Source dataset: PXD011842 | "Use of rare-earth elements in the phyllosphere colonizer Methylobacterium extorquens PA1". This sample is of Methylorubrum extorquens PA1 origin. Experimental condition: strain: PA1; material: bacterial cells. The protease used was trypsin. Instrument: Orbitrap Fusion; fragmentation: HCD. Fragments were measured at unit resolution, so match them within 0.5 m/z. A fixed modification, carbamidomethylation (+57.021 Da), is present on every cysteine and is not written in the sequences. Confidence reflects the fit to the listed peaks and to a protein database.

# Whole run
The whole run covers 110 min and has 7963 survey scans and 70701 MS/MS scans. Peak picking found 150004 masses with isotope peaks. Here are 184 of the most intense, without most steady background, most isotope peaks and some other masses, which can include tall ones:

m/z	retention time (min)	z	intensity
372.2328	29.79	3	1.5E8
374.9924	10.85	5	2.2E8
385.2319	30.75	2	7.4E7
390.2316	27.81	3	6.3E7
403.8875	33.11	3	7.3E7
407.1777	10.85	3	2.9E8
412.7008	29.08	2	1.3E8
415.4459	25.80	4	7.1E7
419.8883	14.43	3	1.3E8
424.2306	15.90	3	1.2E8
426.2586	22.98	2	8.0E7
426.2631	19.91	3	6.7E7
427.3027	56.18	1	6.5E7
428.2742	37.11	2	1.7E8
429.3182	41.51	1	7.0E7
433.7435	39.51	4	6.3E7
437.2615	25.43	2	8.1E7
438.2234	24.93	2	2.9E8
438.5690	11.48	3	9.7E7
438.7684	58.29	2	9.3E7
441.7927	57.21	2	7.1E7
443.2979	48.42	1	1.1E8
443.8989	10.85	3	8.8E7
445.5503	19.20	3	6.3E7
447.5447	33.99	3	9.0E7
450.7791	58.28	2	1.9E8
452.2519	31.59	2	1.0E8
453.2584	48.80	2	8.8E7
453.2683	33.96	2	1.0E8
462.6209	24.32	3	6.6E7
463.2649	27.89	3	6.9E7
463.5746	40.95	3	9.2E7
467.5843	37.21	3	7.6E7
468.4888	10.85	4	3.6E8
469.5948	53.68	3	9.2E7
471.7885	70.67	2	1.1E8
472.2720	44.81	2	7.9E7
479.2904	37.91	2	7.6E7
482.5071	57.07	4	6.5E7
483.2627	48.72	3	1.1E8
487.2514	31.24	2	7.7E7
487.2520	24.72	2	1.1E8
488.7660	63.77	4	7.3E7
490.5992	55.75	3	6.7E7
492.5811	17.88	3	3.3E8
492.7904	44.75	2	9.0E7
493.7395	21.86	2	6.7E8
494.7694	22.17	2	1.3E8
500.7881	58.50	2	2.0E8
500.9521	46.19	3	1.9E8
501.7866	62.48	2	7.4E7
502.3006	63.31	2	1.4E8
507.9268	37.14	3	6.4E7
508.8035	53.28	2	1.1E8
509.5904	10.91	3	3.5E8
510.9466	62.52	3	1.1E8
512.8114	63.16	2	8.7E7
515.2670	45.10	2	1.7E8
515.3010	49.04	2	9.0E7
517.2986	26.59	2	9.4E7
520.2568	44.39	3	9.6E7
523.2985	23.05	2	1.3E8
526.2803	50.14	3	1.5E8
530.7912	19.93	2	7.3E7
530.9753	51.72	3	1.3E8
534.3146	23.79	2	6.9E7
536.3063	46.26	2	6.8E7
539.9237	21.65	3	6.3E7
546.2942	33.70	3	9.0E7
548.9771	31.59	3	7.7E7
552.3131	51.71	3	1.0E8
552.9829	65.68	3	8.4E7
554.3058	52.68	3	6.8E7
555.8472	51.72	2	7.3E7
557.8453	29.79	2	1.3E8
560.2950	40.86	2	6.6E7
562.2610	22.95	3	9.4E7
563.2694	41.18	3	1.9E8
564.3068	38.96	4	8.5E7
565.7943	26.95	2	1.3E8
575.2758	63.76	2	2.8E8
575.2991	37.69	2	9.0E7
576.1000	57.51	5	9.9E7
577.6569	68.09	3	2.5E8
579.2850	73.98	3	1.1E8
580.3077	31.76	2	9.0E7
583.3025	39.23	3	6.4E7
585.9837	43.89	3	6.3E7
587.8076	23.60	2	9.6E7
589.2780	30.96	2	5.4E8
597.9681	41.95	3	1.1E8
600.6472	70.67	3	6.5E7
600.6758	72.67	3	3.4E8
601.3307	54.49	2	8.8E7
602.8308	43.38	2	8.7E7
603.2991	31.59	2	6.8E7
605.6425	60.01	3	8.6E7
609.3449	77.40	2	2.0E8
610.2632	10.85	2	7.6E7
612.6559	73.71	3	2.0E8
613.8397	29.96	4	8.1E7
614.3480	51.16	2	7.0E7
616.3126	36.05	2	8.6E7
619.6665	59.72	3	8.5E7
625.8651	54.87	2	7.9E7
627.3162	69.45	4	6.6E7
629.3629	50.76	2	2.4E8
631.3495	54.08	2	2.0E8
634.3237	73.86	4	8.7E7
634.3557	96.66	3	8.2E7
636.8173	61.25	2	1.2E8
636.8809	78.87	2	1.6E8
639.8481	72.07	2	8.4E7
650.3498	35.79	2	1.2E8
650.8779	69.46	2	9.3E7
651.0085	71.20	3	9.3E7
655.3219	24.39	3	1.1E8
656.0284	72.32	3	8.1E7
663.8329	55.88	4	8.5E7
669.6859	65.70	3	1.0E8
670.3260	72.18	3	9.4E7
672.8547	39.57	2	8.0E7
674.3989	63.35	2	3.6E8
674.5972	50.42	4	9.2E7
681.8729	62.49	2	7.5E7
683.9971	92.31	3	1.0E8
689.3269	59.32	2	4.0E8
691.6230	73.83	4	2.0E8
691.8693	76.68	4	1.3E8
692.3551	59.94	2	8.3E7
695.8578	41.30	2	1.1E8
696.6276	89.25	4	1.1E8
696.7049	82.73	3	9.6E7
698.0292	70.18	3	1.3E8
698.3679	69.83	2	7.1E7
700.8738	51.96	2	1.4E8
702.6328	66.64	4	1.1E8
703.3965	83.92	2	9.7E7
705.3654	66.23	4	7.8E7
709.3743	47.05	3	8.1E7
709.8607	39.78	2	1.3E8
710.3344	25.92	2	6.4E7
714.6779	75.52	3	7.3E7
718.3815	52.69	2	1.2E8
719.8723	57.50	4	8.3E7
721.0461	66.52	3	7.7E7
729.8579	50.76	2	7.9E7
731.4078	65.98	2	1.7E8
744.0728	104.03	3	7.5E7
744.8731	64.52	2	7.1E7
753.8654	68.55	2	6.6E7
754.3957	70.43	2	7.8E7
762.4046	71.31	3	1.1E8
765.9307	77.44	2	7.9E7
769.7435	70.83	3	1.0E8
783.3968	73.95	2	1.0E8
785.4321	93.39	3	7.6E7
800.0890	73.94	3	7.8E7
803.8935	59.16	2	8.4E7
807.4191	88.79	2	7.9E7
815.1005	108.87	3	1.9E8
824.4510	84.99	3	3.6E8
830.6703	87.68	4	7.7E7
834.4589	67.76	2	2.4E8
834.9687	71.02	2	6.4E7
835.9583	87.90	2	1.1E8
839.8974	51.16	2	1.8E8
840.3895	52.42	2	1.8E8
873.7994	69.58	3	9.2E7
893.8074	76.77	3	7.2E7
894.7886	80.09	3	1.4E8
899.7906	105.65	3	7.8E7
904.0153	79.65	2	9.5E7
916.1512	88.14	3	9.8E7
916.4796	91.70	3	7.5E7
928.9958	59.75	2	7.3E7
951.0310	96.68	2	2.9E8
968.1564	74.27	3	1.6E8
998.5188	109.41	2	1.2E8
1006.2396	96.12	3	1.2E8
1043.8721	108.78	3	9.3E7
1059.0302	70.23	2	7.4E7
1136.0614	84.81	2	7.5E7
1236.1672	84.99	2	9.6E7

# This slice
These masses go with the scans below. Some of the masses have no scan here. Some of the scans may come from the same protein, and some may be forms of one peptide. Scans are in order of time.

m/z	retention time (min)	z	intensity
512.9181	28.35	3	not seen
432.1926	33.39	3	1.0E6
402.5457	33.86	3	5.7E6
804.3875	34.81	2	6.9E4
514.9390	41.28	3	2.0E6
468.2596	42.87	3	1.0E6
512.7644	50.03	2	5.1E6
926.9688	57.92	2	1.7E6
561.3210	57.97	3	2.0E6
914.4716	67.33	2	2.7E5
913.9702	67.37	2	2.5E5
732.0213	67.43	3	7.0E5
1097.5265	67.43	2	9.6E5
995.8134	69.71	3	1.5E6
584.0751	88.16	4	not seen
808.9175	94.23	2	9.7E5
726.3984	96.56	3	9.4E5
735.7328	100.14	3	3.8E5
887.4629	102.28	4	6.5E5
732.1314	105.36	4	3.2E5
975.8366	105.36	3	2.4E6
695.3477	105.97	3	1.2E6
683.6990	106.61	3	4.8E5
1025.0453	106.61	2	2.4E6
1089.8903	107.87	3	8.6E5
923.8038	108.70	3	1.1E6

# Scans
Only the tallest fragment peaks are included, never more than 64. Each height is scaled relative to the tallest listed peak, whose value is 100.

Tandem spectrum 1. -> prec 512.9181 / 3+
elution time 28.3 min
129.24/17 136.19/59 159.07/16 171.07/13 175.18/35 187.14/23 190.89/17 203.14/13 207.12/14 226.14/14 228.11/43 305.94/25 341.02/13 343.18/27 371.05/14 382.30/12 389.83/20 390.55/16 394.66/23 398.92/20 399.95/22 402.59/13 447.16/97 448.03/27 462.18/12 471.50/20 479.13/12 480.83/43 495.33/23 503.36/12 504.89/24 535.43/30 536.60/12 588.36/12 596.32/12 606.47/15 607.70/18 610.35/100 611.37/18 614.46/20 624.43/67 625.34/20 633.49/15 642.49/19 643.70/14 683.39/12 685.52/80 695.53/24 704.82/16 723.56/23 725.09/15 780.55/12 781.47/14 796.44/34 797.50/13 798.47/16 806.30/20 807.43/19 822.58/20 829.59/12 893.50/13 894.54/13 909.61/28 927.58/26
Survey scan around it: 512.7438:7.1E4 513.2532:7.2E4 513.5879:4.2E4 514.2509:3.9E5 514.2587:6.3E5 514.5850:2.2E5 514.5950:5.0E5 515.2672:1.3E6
Best match: EGGRLEVGEYGQSR
Probability correct: 0.99
From: Exodeoxyribonuclease V (TK0001_5661, A0A2N9AY23, Methylorubrum extorquens)
Assigned peaks: 175.18 (y(1)), 447.16 (y(4)), 610.35 (y(5)), 796.44 (y(7)), 398.92 (y(7)^2+), 187.14 (b(2)), 798.47 (b(8)), 399.95 (b(8)^2+), 927.58 (b(9)), 226.14 (b(3)-H2O), 495.33 (b(5)-H2O), 624.43 (b(6)-H2O), 136.19 (imm. Y), 448.03 (y(4) M+1), 611.37 (y(5) M+1), 797.50 (y(7) M+1)

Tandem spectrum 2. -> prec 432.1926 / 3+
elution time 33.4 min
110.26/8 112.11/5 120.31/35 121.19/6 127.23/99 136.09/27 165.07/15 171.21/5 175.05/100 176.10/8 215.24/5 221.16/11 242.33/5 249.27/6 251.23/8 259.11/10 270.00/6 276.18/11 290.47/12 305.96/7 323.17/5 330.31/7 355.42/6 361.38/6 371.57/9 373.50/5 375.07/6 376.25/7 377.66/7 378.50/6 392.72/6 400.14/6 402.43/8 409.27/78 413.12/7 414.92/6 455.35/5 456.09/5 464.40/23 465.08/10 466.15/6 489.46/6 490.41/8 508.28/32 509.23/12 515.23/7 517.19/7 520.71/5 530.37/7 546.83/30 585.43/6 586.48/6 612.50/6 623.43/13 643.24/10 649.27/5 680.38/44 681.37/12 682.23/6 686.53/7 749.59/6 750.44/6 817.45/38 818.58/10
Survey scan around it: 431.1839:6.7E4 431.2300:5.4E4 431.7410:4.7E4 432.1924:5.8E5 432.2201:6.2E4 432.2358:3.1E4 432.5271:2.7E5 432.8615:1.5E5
Best match: AMFQHGDFADR
Probability correct: 0.99
From: Threonine synthase (BK022_13840, A0A1S1P8E9, Methylorubrum extorquens)
Assigned peaks: 175.05 (y(1)), 361.38 (y(3)), 508.28 (y(4)), 623.43 (y(5)), 680.38 (y(6)), 817.45 (y(7)), 409.27 (y(7)^2+), 546.83 (y(9)^2+), 612.50 (y(10)^2+), 490.41 (y(4)-H2O), 464.40 (y(8)-H2O^2+), 110.26 (imm. H), 120.31 (imm. F), 509.23 (y(4) M+1), 681.37 (y(6) M+1), 818.58 (y(7) M+1)

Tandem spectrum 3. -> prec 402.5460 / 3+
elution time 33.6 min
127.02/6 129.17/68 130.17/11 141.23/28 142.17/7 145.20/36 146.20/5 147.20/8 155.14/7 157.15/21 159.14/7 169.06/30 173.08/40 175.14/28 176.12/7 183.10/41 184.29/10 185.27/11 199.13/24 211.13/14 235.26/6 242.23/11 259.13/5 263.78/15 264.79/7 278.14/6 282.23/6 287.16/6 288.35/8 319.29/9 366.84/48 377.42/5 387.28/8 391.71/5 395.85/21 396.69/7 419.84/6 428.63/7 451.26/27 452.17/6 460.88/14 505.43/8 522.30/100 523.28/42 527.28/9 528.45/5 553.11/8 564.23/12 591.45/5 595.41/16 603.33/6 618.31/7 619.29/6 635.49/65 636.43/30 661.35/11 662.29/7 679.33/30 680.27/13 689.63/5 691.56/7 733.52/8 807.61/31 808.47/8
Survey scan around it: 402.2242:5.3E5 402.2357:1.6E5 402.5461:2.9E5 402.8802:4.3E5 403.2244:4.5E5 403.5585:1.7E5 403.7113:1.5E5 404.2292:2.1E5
Best match: unidentified

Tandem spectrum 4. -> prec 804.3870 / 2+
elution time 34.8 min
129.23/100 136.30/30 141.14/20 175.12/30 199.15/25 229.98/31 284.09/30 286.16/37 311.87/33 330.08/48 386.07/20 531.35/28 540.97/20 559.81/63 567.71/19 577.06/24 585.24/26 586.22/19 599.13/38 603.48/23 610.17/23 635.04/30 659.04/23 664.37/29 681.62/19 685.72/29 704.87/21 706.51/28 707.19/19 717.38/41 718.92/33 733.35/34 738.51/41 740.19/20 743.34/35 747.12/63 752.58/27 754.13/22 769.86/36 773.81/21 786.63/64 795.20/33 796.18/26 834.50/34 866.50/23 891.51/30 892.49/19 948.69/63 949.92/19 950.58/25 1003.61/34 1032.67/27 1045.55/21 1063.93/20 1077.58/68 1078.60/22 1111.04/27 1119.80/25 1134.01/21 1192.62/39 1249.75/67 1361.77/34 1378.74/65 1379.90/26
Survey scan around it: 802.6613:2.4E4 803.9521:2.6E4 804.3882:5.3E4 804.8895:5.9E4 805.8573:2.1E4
Best match: TKEGDEGGPTFSLNR
Probability correct: 0.99
From: Exodeoxyribonuclease V (TK0001_5661, A0A2N9AY23, Methylorubrum extorquens)
Assigned peaks: 175.12 (y(1)), 834.50 (y(7)), 891.51 (y(8)), 948.69 (y(9)), 1077.58 (y(10)), 1192.62 (y(11)), 1249.75 (y(12)), 1378.74 (y(13)), 754.13 (y(14)^2+), 531.35 (b(5)), 717.38 (b(7)), 795.20 (precursor-H2O^2+), 892.49 (y(8) M+1), 1078.60 (y(10) M+1), 1379.90 (y(13) M+1)

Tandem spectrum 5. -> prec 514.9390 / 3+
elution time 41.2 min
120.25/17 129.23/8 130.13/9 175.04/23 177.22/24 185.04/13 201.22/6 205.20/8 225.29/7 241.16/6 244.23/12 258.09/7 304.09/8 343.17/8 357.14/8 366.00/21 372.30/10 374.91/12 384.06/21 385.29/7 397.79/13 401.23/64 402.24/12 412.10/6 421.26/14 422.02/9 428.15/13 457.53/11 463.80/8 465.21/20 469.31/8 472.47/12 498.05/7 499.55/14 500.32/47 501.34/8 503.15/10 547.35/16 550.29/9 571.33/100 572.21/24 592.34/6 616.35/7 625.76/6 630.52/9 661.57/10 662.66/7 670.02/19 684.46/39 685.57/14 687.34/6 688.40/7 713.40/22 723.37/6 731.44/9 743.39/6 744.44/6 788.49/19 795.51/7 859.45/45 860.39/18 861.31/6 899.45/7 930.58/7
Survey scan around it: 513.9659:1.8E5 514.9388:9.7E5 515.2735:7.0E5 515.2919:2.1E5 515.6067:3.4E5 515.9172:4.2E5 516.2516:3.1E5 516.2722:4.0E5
Best match: GFARDPSQIAVPER
Probability correct: 0.99
From: Ribonuclease D (rnd, A0A2N9AQ72, Methylorubrum extorquens)
Assigned peaks: 175.04 (y(1)), 304.09 (y(2)), 401.23 (y(3)), 201.22 (y(3)^2+), 500.32 (y(4)), 571.33 (y(5)), 684.46 (y(6)), 899.45 (y(8)), 670.02 (y(12)^2+), 743.39 (y(13)^2+), 205.20 (b(2)), 731.44 (b(7)), 859.45 (b(8)), 795.51 (y(7)-NH3), 397.79 (y(7)-H2O^2+), 258.09 (b(3)-H2O), 713.40 (b(7)-H2O), 421.26 (b(8)-H2O^2+), 177.22 (a(2)), 616.35 (a(6)), 547.35 (b(5) or y(10)-H2O^2+), 120.25 (imm. F), 402.24 (y(3) M+1), 501.34 (y(4) M+1), 572.21 (y(5) M+1), 685.57 (y(6) M+1), 860.39 (b(8) M+1)

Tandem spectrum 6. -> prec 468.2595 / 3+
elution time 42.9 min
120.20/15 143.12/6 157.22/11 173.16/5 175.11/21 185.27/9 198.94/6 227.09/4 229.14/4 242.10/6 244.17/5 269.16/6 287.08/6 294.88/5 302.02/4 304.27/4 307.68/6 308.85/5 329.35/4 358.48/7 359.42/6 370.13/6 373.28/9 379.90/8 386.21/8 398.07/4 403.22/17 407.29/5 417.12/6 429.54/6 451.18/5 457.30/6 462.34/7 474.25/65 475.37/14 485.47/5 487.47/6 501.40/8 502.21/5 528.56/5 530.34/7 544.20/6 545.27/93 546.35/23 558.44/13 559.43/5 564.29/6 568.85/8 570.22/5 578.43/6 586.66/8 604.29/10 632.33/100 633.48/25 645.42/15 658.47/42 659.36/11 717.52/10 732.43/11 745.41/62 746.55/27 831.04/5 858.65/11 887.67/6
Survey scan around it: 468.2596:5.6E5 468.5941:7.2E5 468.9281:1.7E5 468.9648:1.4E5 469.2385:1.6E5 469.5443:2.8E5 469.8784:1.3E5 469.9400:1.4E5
Best match: SRTGTEILAAVER
Probability correct: 0.99
From: Ribonuclease D (rnd, A0A2N9AQ72, Methylorubrum extorquens)
Assigned peaks: 175.11 (y(1)), 304.27 (y(2)), 403.22 (y(3)), 474.25 (y(4)), 545.27 (y(5)), 244.17 (b(2)), 632.33 (b(6)), 745.41 (b(7)), 373.28 (b(7)^2+), 227.09 (b(2)-NH3), 658.47 (y(12)^2+ or y(6)), 475.37 (y(4) M+1), 546.35 (y(5) M+1), 633.48 (b(6) M+1), 746.55 (b(7) M+1)

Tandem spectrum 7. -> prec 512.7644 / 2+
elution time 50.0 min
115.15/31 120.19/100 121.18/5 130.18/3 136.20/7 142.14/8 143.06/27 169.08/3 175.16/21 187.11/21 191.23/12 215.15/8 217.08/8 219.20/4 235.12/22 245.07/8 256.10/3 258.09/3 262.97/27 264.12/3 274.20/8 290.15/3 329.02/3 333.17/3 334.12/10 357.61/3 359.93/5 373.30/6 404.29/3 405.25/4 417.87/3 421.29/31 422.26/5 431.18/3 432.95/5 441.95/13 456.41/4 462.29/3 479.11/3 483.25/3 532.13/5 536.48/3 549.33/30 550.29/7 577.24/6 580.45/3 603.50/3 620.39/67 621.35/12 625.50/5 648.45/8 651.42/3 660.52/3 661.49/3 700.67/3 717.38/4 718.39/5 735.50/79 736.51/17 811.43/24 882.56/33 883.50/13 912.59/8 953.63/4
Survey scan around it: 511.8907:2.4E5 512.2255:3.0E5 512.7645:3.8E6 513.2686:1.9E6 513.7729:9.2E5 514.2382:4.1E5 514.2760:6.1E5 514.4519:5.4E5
Best match: AAFDAQFVR
Probability correct: 0.99
From: Cation/acetate symporter ActP (KEC54_14490, A0AAX3W925, Methylorubrum extorquens)
Assigned peaks: 175.16 (y(1)), 274.20 (y(2)), 421.29 (y(3)), 549.33 (y(4)), 620.39 (y(5)), 735.50 (y(6)), 882.56 (y(7)), 441.95 (y(7)^2+), 953.63 (y(8)), 143.06 (b(2)), 290.15 (b(3)), 405.25 (b(4)), 404.29 (y(3)-NH3), 717.38 (y(6)-H2O), 718.39 (y(6)-NH3), 115.15 (a(2)), 120.19 (imm. F), 422.26 (y(3) M+1), 550.29 (y(4) M+1), 621.35 (y(5) M+1), 736.51 (y(6) M+1), 883.50 (y(7) M+1)

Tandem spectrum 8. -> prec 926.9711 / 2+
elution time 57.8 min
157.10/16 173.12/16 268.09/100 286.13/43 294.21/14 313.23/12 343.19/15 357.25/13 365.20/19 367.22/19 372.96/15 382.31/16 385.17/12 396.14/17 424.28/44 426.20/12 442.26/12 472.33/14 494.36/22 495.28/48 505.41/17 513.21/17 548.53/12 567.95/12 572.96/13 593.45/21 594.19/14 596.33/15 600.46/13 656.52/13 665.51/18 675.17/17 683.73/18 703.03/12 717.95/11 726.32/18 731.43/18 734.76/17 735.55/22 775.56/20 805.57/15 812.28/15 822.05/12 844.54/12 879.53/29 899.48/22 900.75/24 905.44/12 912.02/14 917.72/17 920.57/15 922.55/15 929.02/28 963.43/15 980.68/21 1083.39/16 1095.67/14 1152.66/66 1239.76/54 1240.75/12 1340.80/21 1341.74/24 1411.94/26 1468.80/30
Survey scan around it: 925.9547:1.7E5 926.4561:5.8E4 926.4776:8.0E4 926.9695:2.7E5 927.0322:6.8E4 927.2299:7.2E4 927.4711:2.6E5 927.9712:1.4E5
Best match: ATIVGATSGDTGSAAVEAFK
Probability correct: 0.99
From: Threonine synthase (BK022_13840, A0A1S1P8E9, Methylorubrum extorquens)
Assigned peaks: 294.21 (y(2)), 365.20 (y(3)), 494.36 (y(4)), 593.45 (y(5)), 735.55 (y(7)), 879.53 (y(9)), 980.68 (y(10)), 1095.67 (y(11)), 548.53 (y(11)^2+), 1152.66 (y(12)), 1239.76 (y(13)), 1340.80 (y(14)), 1468.80 (y(16)), 173.12 (b(2)), 286.13 (b(3)), 442.26 (b(5)), 805.57 (y(8)-NH3), 424.28 (b(5)-H2O), 495.28 (b(6)-H2O), 1341.74 (b(16)-H2O), 1240.75 (y(13) M+1)

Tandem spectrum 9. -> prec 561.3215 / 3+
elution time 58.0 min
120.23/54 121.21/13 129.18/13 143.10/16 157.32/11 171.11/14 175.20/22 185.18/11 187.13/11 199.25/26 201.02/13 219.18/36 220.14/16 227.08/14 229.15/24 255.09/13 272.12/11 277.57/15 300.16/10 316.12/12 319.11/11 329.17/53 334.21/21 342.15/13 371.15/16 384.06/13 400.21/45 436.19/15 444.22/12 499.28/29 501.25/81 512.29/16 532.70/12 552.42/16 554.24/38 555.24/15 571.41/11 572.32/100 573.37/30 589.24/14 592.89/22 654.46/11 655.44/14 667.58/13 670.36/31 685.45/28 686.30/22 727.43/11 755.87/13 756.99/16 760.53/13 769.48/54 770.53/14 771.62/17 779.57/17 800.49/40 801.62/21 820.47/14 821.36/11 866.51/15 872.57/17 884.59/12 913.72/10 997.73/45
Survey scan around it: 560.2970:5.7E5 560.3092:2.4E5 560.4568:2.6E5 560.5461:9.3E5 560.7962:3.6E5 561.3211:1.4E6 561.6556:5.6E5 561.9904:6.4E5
Best match: ILKDEAVIDIATAGPR
Probability correct: 0.99
From: Ribonuclease D (rnd, A0A2N9AQ72, Methylorubrum extorquens)
Assigned peaks: 175.20 (y(1)), 272.12 (y(2)), 329.17 (y(3)), 400.21 (y(4)), 501.25 (y(5)), 572.32 (y(6)), 685.45 (y(7)), 800.49 (y(8)), 300.16 (b(5)^2+), 670.36 (b(6)), 769.48 (b(7)), 499.28 (b(9)^2+), 199.25 (a(2)), 573.37 (y(6) M+1), 770.53 (b(7) M+1), 801.62 (y(8) M+1)

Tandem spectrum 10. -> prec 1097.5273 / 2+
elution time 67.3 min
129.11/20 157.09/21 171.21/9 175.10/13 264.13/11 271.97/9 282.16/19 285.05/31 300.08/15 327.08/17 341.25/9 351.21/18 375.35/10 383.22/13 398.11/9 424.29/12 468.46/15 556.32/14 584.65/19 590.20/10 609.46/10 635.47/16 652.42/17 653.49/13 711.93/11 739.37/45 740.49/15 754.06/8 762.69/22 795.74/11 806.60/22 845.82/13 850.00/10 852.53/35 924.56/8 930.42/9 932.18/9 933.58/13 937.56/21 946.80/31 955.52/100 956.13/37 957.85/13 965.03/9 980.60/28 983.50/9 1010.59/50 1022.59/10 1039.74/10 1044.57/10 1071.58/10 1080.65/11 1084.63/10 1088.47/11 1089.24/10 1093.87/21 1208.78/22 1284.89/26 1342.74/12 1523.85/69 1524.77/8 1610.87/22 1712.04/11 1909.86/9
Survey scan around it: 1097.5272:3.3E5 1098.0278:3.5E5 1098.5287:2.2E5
Best match: GVQPTTSPSMDIQISSNFER
Probability correct: 0.99
From: Threonine synthase (BK022_13840, A0A1S1P8E9, Methylorubrum extorquens)
Assigned peaks: 175.10 (y(1)), 652.42 (y(5)), 739.37 (y(6)), 852.53 (y(7)), 980.60 (y(8)), 1093.87 (y(9)), 1208.78 (y(10)), 1523.85 (y(13)), 762.69 (y(13)^2+), 1610.87 (y(14)), 1712.04 (y(15)), 1909.86 (y(17)), 955.52 (y(17)^2+), 157.09 (b(2)), 285.05 (b(3)), 584.65 (b(6)), 1342.74 (b(13)), 635.47 (y(5)-NH3), 946.80 (y(17)-H2O^2+), 1010.59 (y(18)-H2O^2+), 1084.63 (b(11)-NH3), 129.11 (a(2)), 556.32 (a(6)), 1088.47 (precursor-H2O^2+)

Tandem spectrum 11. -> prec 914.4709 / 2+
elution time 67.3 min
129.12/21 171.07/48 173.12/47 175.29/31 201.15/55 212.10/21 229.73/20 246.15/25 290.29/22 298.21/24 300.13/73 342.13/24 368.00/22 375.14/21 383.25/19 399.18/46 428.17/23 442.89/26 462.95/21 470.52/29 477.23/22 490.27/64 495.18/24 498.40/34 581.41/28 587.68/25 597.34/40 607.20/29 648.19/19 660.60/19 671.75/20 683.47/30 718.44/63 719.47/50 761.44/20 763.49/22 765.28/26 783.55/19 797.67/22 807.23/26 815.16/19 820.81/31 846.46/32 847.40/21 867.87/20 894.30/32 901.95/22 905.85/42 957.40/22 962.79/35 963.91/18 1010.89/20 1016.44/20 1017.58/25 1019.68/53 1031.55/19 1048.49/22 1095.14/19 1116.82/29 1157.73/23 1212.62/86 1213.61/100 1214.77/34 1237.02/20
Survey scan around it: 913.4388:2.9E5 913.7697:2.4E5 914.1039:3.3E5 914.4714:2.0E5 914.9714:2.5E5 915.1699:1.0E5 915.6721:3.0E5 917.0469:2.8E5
Best match: SIVVSEPVGLQPMEADR selected as M+1
Probability correct: 0.98
From: uncharacterized ABC-transporter auxiliary component (TK0001_5317, A0A2N9AX56, Methylorubrum extorquens)
Assigned peaks: 175.29 (y(1)), 290.29 (y(2)), 490.27 (y(4)), 718.44 (y(6)), 846.46 (y(7)), 1016.44 (y(9)), 1212.62 (y(11)), 201.15 (b(2)), 300.13 (b(3)), 399.18 (b(4)), 597.34 (b(6)-H2O), 173.12 (a(2)), 905.85 (precursor-NH3^2+), 847.40 (y(7) M+1)

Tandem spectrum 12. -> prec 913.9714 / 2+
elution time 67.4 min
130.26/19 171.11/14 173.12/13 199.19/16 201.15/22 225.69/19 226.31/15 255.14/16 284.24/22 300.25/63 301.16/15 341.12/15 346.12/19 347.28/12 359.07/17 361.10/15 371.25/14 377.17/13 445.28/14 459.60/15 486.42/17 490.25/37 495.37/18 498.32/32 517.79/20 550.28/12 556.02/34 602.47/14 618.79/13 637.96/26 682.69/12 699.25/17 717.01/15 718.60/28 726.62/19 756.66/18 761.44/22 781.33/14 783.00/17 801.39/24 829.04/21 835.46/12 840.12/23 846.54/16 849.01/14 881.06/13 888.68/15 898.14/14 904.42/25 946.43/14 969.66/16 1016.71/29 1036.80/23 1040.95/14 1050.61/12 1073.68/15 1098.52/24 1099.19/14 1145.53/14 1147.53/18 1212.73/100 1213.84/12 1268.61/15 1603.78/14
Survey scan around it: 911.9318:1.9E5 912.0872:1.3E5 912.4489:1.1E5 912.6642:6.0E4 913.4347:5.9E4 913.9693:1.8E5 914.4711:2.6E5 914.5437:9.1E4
Best match: SIVVSEPVGLQPMEADR
Probability correct: 0.99
From: uncharacterized ABC-transporter auxiliary component (TK0001_5317, A0A2N9AX56, Methylorubrum extorquens)
Assigned peaks: 361.10 (y(3)), 490.25 (y(4)), 718.60 (y(6)), 846.54 (y(7)), 1016.71 (y(9)), 1212.73 (y(11)), 201.15 (b(2)), 300.25 (b(3)), 486.42 (b(5)), 1098.52 (y(10)-NH3), 173.12 (a(2)), 371.25 (a(4)), 1213.84 (y(11) M+1)

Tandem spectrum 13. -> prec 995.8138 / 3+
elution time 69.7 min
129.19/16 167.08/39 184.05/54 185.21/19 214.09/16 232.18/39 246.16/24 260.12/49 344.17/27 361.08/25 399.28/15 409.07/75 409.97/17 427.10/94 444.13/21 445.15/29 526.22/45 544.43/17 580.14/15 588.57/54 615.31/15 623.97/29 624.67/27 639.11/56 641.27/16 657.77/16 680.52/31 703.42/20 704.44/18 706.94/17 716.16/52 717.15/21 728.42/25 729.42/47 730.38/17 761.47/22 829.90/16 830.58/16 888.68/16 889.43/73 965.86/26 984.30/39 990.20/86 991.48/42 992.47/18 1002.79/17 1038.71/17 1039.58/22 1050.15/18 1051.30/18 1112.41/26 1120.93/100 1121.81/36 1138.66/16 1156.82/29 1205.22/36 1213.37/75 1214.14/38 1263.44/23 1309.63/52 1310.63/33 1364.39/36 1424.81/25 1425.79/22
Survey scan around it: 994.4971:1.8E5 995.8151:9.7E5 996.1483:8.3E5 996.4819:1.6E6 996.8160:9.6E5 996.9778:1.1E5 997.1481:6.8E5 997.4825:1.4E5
Best match: QMTTVNAPNVHALAIDGNFDDCQNIVK
Probability correct: 0.90
From: Threonine synthase (BK022_13840, A0A1S1P8E9, Methylorubrum extorquens)
Assigned peaks: 246.16 (y(2)), 761.47 (y(6)), 991.48 (y(8)), 1138.66 (y(9)), 1309.63 (y(11)), 1424.81 (y(12)), 965.86 (y(17)^2+), 1120.93 (y(20)^2+), 1213.37 (y(22)^2+), 260.12 (b(2)), 361.08 (b(3)), 129.19 (y(1)-H2O), 344.17 (b(3)-NH3), 444.13 (b(4)-H2O), 445.15 (b(4)-NH3), 728.42 (b(7)-H2O), 1039.58 (b(10)-NH3), 680.52 (b(13)-H2O^2+), 829.90 (b(16)-H2O^2+), 232.18 (a(2)), 990.20 (precursor-H2O^3+), 992.47 (y(8) M+1), 1310.63 (y(11) M+1), 1425.79 (y(12) M+1)

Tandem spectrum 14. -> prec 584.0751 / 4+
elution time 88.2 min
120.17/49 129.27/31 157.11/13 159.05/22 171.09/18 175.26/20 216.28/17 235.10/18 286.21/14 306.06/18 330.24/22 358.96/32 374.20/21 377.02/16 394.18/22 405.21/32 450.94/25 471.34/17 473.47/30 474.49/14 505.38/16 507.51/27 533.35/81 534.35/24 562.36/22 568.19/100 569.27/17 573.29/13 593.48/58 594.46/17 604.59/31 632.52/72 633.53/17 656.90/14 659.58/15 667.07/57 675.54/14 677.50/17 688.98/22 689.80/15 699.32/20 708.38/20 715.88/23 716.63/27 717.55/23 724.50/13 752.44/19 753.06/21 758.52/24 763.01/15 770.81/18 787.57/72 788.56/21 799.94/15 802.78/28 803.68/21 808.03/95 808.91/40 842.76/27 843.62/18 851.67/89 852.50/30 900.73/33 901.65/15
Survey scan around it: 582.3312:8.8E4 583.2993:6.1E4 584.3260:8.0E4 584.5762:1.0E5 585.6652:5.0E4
Best match: KVSFAVPTGNFGDILAGWVAKR
Probability correct: 0.99
From: Threonine synthase (BK022_13840, A0A1S1P8E9, Methylorubrum extorquens)
Assigned peaks: 175.26 (y(1)), 473.47 (y(4)), 659.58 (y(5)), 716.63 (y(6)), 358.96 (y(6)^2+), 787.57 (y(7)), 900.73 (y(8)), 450.94 (y(8)^2+), 507.51 (y(9)^2+), 593.48 (y(11)^2+), 667.07 (y(12)^2+), 752.44 (y(14)^2+), 851.67 (y(16)^2+), 568.19 (y(16)^3+), 533.35 (b(5)), 632.52 (b(6)), 120.17 (imm. F), 534.35 (b(5) M+1), 633.53 (b(6) M+1), 788.56 (y(7) M+1), 901.65 (y(8) M+1)

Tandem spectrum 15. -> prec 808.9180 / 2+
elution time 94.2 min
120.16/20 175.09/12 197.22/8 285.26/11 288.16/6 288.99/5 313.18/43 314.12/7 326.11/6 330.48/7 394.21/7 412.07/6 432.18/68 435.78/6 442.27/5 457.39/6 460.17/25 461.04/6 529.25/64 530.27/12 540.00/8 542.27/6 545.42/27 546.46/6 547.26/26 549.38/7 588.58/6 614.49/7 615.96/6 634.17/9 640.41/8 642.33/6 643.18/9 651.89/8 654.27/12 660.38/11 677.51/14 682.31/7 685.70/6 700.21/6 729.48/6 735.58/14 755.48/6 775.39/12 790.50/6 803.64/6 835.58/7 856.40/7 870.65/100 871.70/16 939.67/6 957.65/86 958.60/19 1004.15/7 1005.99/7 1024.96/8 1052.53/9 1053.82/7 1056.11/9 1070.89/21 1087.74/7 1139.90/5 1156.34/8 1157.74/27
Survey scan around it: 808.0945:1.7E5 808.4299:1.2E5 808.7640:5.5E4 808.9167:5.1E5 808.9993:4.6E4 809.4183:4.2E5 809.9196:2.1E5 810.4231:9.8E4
Best match: (-17.03)-QSGGFSLSPEVLGTVR
Probability correct: 0.99
From: Threonine synthase (BK022_13840, A0A1S1P8E9, Methylorubrum extorquens)
Assigned peaks: 175.09 (y(1)), 432.18 (y(4)), 545.42 (y(5)), 870.65 (y(8)), 435.78 (y(8)^2+), 957.65 (y(9)), 1157.74 (y(11)), 313.18 (b(4)), 460.17 (b(5)), 547.26 (b(6)), 660.38 (b(7)), 755.48 (y(7)-H2O), 939.67 (y(9)-H2O), 442.27 (b(5)-H2O), 529.25 (b(6)-H2O), 642.33 (b(7)-H2O), 729.48 (b(8)-H2O), 285.26 (a(4)), 120.16 (imm. F), 461.04 (b(5) M+1), 546.46 (y(5) M+1), 871.70 (y(8) M+1), 958.60 (y(9) M+1)

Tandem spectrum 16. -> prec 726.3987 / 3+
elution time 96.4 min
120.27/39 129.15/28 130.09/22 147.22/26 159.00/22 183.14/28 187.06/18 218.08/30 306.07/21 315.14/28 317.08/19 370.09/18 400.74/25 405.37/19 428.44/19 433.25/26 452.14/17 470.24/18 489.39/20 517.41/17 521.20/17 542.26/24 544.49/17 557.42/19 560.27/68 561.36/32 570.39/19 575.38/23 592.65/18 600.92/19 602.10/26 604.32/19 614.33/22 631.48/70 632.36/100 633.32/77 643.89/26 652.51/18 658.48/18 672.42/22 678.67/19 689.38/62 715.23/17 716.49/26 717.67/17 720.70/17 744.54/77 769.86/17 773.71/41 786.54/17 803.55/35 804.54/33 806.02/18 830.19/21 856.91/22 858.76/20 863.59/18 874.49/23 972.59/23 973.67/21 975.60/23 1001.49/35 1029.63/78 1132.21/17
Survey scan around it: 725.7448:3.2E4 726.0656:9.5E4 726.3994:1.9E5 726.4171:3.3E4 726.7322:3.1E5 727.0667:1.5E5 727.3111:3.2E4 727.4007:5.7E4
Compared with scan 14, the neutral mass is about 156.10 Da lighter. Shared peaks include that scan's b(6). Shifted by that mass, divided by the ion's charge: that scan's y(4) to 317.08 (y(3) here), y(6) to 560.27 (y(5) here), y(7) to 631.48 (y(6) here), y(8) to 744.54 (y(7) here), y(16)^2+ to 773.71 (y(15)^2+ here).
Best match: KVSFAVPTGNFGDILAGWVAK
Probability correct: 0.99
From: Threonine synthase (BK022_13840, A0A1S1P8E9, Methylorubrum extorquens)
Assigned peaks: 147.22 (y(1)), 218.08 (y(2)), 317.08 (y(3)), 560.27 (y(5)), 631.48 (y(6)), 744.54 (y(7)), 972.59 (y(9)), 1029.63 (y(10)), 773.71 (y(15)^2+), 858.76 (y(17)^2+), 975.60 (y(19)^2+), 315.14 (b(3)), 632.36 (b(6)), 1001.49 (b(10)), 129.15 (y(1)-H2O), 542.26 (y(5)-H2O), 614.33 (b(6)-H2O or y(6)-NH3), 720.70 (precursor-H2O^3+), 120.27 (imm. F), 159.00 (imm. W), 561.36 (y(5) M+1)

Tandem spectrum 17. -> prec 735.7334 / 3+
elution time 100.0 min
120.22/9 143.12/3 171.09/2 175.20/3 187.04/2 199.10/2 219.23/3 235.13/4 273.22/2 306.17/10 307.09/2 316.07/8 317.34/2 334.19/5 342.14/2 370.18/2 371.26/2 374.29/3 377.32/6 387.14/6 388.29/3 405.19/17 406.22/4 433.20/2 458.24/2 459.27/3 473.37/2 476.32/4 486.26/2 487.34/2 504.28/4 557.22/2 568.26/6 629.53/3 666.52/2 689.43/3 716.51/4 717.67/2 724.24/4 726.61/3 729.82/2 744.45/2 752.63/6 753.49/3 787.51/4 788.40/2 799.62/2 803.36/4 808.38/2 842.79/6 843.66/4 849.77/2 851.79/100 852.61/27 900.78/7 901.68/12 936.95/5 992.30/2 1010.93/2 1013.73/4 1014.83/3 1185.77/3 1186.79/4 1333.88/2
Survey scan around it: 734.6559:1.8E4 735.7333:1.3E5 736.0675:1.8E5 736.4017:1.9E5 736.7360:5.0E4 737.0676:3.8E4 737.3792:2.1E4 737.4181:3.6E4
Relative to scan 14, this peptide measures about 128.09 Da lighter. The peaks in common include scan 14's y(1), y(4), y(6), y(7), y(14)^2+ and y(16)^2+. Moved by the same mass: scan 14's b(5) to 405.19 (b(4) here), b(6) to 504.28 (b(5) here).
Best match: VSFAVPTGNFGDILAGWVAKR
Probability correct: 0.99
From: Threonine synthase (BK022_13840, A0A1S1P8E9, Methylorubrum extorquens)
Assigned peaks: 175.20 (y(1)), 374.29 (y(3)), 473.37 (y(4)), 716.51 (y(6)), 787.51 (y(7)), 1013.73 (y(9)), 1185.77 (y(11)), 752.63 (y(14)^2+), 851.79 (y(16)^2+), 334.19 (b(3)), 405.19 (b(4)), 504.28 (b(5)), 316.07 (b(3)-H2O), 486.26 (b(5)-H2O), 306.17 (a(3)), 476.32 (a(5)), 120.22 (imm. F), 406.22 (b(4) M+1), 717.67 (y(6) M+1), 788.40 (y(7) M+1), 1014.83 (y(9) M+1)

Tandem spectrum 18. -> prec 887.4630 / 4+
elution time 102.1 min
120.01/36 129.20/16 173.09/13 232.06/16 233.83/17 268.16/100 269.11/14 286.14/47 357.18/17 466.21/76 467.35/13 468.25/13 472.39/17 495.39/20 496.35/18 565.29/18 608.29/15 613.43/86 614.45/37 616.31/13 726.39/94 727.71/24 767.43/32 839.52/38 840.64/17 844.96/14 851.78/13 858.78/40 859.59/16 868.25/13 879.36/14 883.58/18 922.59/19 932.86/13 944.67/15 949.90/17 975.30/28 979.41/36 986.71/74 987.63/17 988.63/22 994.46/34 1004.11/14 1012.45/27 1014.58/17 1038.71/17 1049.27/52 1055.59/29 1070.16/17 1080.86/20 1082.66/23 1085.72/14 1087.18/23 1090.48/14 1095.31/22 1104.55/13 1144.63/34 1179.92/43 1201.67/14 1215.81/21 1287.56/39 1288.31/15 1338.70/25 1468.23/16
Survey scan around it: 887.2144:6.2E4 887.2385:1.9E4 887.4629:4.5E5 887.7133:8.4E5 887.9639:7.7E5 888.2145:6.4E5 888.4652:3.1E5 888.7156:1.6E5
Best match: ATIVGATSGDTGSAAVEAFKGLDQVDVFILFPHGR
Probability correct: 0.90
From: Threonine synthase (BK022_13840, A0A1S1P8E9, Methylorubrum extorquens)
Assigned peaks: 232.06 (y(2)), 466.21 (y(4)), 233.83 (y(4)^2+), 613.43 (y(5)), 726.39 (y(6)), 839.52 (y(7)), 986.71 (y(8)), 1085.72 (y(9)), 994.46 (y(17)^2+), 1179.92 (y(21)^2+), 1287.56 (y(24)^2+), 858.78 (y(24)^3+), 949.90 (y(27)^3+), 1012.45 (y(29)^3+), 173.09 (b(2)), 286.14 (b(3)), 1468.23 (b(30)^2+), 268.16 (b(3)-H2O), 495.39 (b(6)-H2O), 844.96 (b(19)-H2O^2+), 1090.48 (a(13)), 120.01 (imm. F), 467.35 (y(4) M+1), 840.64 (y(7) M+1), 987.63 (y(8) M+1)

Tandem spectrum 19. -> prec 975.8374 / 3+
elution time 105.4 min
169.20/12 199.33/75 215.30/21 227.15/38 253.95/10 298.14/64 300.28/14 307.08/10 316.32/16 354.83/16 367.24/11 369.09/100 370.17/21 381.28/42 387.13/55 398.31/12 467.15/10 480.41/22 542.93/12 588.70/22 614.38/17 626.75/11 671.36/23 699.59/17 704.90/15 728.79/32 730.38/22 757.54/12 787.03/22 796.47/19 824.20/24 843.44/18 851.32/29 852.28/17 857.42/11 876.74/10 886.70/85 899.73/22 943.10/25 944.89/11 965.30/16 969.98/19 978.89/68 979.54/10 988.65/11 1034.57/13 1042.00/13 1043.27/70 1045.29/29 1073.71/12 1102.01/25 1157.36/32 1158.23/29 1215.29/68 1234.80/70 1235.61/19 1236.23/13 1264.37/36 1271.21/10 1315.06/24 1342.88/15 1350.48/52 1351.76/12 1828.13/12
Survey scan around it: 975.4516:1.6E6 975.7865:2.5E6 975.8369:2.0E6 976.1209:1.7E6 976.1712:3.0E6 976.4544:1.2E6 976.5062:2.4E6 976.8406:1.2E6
Best match: IIATVDDLEALAEDDAADVAVLQGWRR
Probability correct: 0.90
From: Ribonuclease D (rnd, A0A2N9AQ72, Methylorubrum extorquens)
Assigned peaks: 542.93 (y(9)^2+), 671.36 (y(12)^2+), 728.79 (y(13)^2+), 851.32 (y(15)^2+), 886.70 (y(16)^2+), 943.10 (y(17)^2+), 978.89 (y(18)^2+), 1043.27 (y(19)^2+), 1157.36 (y(21)^2+), 1264.37 (y(23)^2+), 843.44 (y(23)^3+), 1315.06 (y(24)^2+), 1350.48 (y(25)^2+), 227.15 (b(2)), 298.14 (b(3)), 381.28 (b(4)-H2O), 199.33 (a(2)), 480.41 (b(5)-H2O or y(13)-H2O^3+)

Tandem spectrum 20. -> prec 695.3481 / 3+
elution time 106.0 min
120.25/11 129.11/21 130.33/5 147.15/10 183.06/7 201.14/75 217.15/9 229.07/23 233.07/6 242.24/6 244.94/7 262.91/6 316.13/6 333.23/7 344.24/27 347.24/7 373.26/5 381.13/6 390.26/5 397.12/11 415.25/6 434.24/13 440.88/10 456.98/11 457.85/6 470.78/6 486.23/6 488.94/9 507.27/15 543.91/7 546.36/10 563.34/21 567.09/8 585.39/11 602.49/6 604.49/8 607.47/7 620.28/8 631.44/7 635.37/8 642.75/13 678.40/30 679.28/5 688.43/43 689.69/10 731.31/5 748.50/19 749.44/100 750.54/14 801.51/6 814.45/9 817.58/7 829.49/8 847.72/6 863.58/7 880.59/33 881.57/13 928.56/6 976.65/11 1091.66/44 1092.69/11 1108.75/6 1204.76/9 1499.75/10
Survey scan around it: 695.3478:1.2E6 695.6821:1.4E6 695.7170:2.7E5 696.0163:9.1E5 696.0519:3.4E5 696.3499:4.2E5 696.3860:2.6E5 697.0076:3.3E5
Best match: DLDLKPFFDLMADESTVK
Probability correct: 0.99
From: Ribonuclease D (rnd, A0A2N9AQ72, Methylorubrum extorquens)
Assigned peaks: 147.15 (y(1)), 347.24 (y(3)), 434.24 (y(4)), 563.34 (y(5)), 678.40 (y(6)), 749.44 (y(7)), 880.59 (y(8)), 440.88 (y(8)^2+), 1499.75 (y(13)), 814.45 (y(14)^2+), 928.56 (y(16)^2+), 344.24 (b(3)), 585.39 (b(5)), 829.49 (b(7)), 415.25 (b(7)^2+), 976.65 (b(8)), 1091.66 (b(9)), 1204.76 (b(10)), 129.11 (y(1)-H2O), 201.14 (a(2)), 316.13 (a(3)), 801.51 (a(7)), 488.94 (b(8)^2+ or y(9)-NH3^2+), 546.36 (b(9)^2+ or y(5)-NH3), 689.69 (precursor-H2O^3+), 120.25 (imm. F), 679.28 (y(6) M+1), 881.57 (y(8) M+1), 1092.69 (b(9) M+1)

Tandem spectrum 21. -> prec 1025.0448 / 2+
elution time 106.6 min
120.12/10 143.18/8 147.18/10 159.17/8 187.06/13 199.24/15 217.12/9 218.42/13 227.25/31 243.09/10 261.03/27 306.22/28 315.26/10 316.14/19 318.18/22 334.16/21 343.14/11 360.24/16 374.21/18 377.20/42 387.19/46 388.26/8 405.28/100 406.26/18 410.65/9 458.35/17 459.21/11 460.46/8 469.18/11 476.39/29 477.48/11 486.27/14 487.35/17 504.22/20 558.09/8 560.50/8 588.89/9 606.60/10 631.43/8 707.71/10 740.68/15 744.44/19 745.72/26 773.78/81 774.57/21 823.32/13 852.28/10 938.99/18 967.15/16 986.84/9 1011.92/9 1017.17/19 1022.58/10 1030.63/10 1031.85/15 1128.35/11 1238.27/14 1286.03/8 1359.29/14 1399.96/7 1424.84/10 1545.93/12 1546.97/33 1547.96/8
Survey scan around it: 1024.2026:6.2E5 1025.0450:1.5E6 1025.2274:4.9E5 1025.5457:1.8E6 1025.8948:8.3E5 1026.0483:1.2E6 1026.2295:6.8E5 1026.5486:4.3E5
Relative to scan 16, the neutral mass is about 128.10 Da lighter. Shared peaks include scan 16's y(1), y(5), y(6), y(7) and y(15)^2+. Moved by the same mass: that scan's b(3) to 187.06 (b(2) here), b(6) to 504.22 (b(5) here).
Best match: VSFAVPTGNFGDILAGWVAK
Probability correct: 0.99
From: Threonine synthase (BK022_13840, A0A1S1P8E9, Methylorubrum extorquens)
Assigned peaks: 147.18 (y(1)), 560.50 (y(5)), 631.43 (y(6)), 744.44 (y(7)), 588.89 (y(11)^2+), 1545.93 (y(15)), 773.78 (y(15)^2+), 187.06 (b(2)), 334.16 (b(3)), 405.28 (b(4)), 504.22 (b(5)), 1546.97 (b(16)), 316.14 (b(3)-H2O), 387.19 (b(4)-H2O), 306.22 (a(3)), 377.20 (a(4)), 476.39 (a(5)), 486.27 (b(5)-H2O or y(4)-NH3), 120.12 (imm. F), 388.26 (b(4)-H2O M+1), 406.26 (b(4) M+1), 1547.96 (b(16) M+1)

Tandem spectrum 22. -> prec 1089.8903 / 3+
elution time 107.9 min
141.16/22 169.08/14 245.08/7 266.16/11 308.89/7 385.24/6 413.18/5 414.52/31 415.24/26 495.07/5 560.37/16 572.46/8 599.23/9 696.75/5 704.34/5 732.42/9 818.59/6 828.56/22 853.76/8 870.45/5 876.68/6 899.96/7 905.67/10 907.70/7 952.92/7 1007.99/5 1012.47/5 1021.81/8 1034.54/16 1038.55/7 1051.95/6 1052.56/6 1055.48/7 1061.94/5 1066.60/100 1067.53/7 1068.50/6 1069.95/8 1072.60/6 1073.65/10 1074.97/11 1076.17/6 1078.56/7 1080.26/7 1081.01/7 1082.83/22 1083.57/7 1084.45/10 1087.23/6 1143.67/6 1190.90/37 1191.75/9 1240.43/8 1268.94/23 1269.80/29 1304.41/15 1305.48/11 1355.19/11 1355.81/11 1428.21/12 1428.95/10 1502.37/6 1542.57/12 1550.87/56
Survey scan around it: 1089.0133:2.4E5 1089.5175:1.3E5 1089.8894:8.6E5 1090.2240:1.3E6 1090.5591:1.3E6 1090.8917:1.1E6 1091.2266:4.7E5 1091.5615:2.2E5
Best match: APPFFTAGVTDLLEVPAGLLDEADPDEGVRR
Probability correct: 0.90
From: GDP-mannose pyrophosphatase (BK022_18115, A0A1S1P303, Methylorubrum extorquens)
Assigned peaks: 308.89 (y(5)^2+), 414.52 (y(7)^2+), 1143.67 (y(10)), 572.46 (y(10)^2+), 1082.83 (y(20)^2+), 1190.90 (y(22)^2+), 1268.94 (y(24)^2+), 1304.41 (y(25)^2+), 1355.19 (y(26)^2+), 1428.21 (y(27)^2+), 1066.60 (y(30)^3+), 169.08 (b(2)), 266.16 (b(3)), 413.18 (b(4)), 560.37 (b(5)), 732.42 (b(7)), 599.23 (y(5)-NH3), 1073.65 (y(20)-H2O^2+), 870.45 (b(9)-H2O), 141.16 (a(2)), 385.24 (a(4)), 828.56 (y(7) or b(16)^2+)

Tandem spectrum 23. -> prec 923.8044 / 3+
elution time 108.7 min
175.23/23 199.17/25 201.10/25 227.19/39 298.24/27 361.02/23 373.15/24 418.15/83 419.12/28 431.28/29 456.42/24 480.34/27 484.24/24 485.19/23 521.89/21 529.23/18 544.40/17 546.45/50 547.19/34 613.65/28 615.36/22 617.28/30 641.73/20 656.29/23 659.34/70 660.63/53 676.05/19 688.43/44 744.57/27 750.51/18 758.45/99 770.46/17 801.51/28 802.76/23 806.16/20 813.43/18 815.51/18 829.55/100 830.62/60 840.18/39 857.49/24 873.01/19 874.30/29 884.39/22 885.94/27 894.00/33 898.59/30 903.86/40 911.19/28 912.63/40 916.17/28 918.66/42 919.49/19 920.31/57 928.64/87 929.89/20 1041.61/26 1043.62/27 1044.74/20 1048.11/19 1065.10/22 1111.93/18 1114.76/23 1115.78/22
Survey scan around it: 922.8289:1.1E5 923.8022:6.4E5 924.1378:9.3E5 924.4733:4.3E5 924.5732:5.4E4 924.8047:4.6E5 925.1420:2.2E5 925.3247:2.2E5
Best match: IIATVDDLEALAEDDAADVAVLQGWR
Probability correct: 0.99
From: Ribonuclease D (rnd, A0A2N9AQ72, Methylorubrum extorquens)
Assigned peaks: 175.23 (y(1)), 418.15 (y(3)), 546.45 (y(4)), 659.34 (y(5)), 758.45 (y(6)), 829.55 (y(7)), 928.64 (y(8)), 1043.62 (y(9)), 1114.76 (y(10)), 227.19 (b(2)), 298.24 (b(3)), 1041.61 (b(10)), 480.34 (b(5)-H2O), 912.63 (b(18)-H2O^2+), 199.17 (a(2)), 419.12 (y(3) M+1), 830.62 (y(7) M+1), 1044.74 (y(9) M+1)

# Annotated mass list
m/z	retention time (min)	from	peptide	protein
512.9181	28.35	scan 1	EGGRLEVGEYGQSR	Exodeoxyribonuclease V (A0A2N9AY23)
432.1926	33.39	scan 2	AMFQHGDFADR	Threonine synthase (A0A1S1P8E9)
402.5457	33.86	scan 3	unknown	-
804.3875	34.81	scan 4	TKEGDEGGPTFSLNR	Exodeoxyribonuclease V (A0A2N9AY23)
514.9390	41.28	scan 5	GFARDPSQIAVPER	rnd
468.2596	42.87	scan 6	SRTGTEILAAVER	rnd
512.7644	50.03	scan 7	AAFDAQFVR	Cation/acetate symporter ActP (A0AAX3W925)
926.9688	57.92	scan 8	ATIVGATSGDTGSAAVEAFK	Threonine synthase (A0A1S1P8E9)
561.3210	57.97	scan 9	ILKDEAVIDIATAGPR	rnd
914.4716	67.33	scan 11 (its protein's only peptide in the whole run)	SIVVSEPVGLQPMEADR selected as M+1	uncharacterized ABC-transporter auxiliary component (A0A2N9AX56) (rests on one peptide)
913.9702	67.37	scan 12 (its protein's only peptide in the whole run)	SIVVSEPVGLQPMEADR	uncharacterized ABC-transporter auxiliary component (A0A2N9AX56) (rests on one peptide)
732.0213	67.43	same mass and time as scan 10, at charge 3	GVQPTTSPSMDIQISSNFER	Threonine synthase (A0A1S1P8E9)
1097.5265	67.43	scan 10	GVQPTTSPSMDIQISSNFER	Threonine synthase (A0A1S1P8E9)
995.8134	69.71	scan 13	QMTTVNAPNVHALAIDGNFDDCQNIVK	Threonine synthase (A0A1S1P8E9)
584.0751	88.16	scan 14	KVSFAVPTGNFGDILAGWVAKR	Threonine synthase (A0A1S1P8E9)
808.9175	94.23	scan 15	(-17.03)-QSGGFSLSPEVLGTVR	Threonine synthase (A0A1S1P8E9)
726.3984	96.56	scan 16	KVSFAVPTGNFGDILAGWVAK	Threonine synthase (A0A1S1P8E9)
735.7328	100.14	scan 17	VSFAVPTGNFGDILAGWVAKR	Threonine synthase (A0A1S1P8E9)
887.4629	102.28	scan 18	ATIVGATSGDTGSAAVEAFKGLDQVDVFILFPHGR	Threonine synthase (A0A1S1P8E9)
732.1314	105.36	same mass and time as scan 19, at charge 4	IIATVDDLEALAEDDAADVAVLQGWRR	rnd
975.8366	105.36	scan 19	IIATVDDLEALAEDDAADVAVLQGWRR	rnd
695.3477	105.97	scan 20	DLDLKPFFDLMADESTVK	rnd
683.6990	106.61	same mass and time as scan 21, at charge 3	VSFAVPTGNFGDILAGWVAK	Threonine synthase (A0A1S1P8E9)
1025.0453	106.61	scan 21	VSFAVPTGNFGDILAGWVAK	Threonine synthase (A0A1S1P8E9)
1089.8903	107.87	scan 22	APPFFTAGVTDLLEVPAGLLDEADPDEGVRR	GDP-mannose pyrophosphatase (A0A1S1P303)
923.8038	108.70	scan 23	IIATVDDLEALAEDDAADVAVLQGWR	rnd

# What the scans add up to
- Scans 1 and 4: 2 peptides of Exodeoxyribonuclease V (TK0001_5661, A0A2N9AY23, Methylorubrum extorquens). These scans cover residues 89-103 and 184-197 of its 373 residues.
- Scans 2, 8, 10, 13, 14, 15, 16, 17, 18 and 21: 10 peptides of Threonine synthase (BK022_13840, A0A1S1P8E9, Methylorubrum extorquens). These scans cover residues 134-168, 176-213, 247-268, 299-318 and 340-355 of its 470 residues.
- Scans 5, 6, 9, 19, 20 and 23: 6 peptides of Ribonuclease D (rnd, A0A2N9AQ72, Methylorubrum extorquens). These scans cover residues 60-77, 237-252, 270-296 and 328-354 of its 384 residues.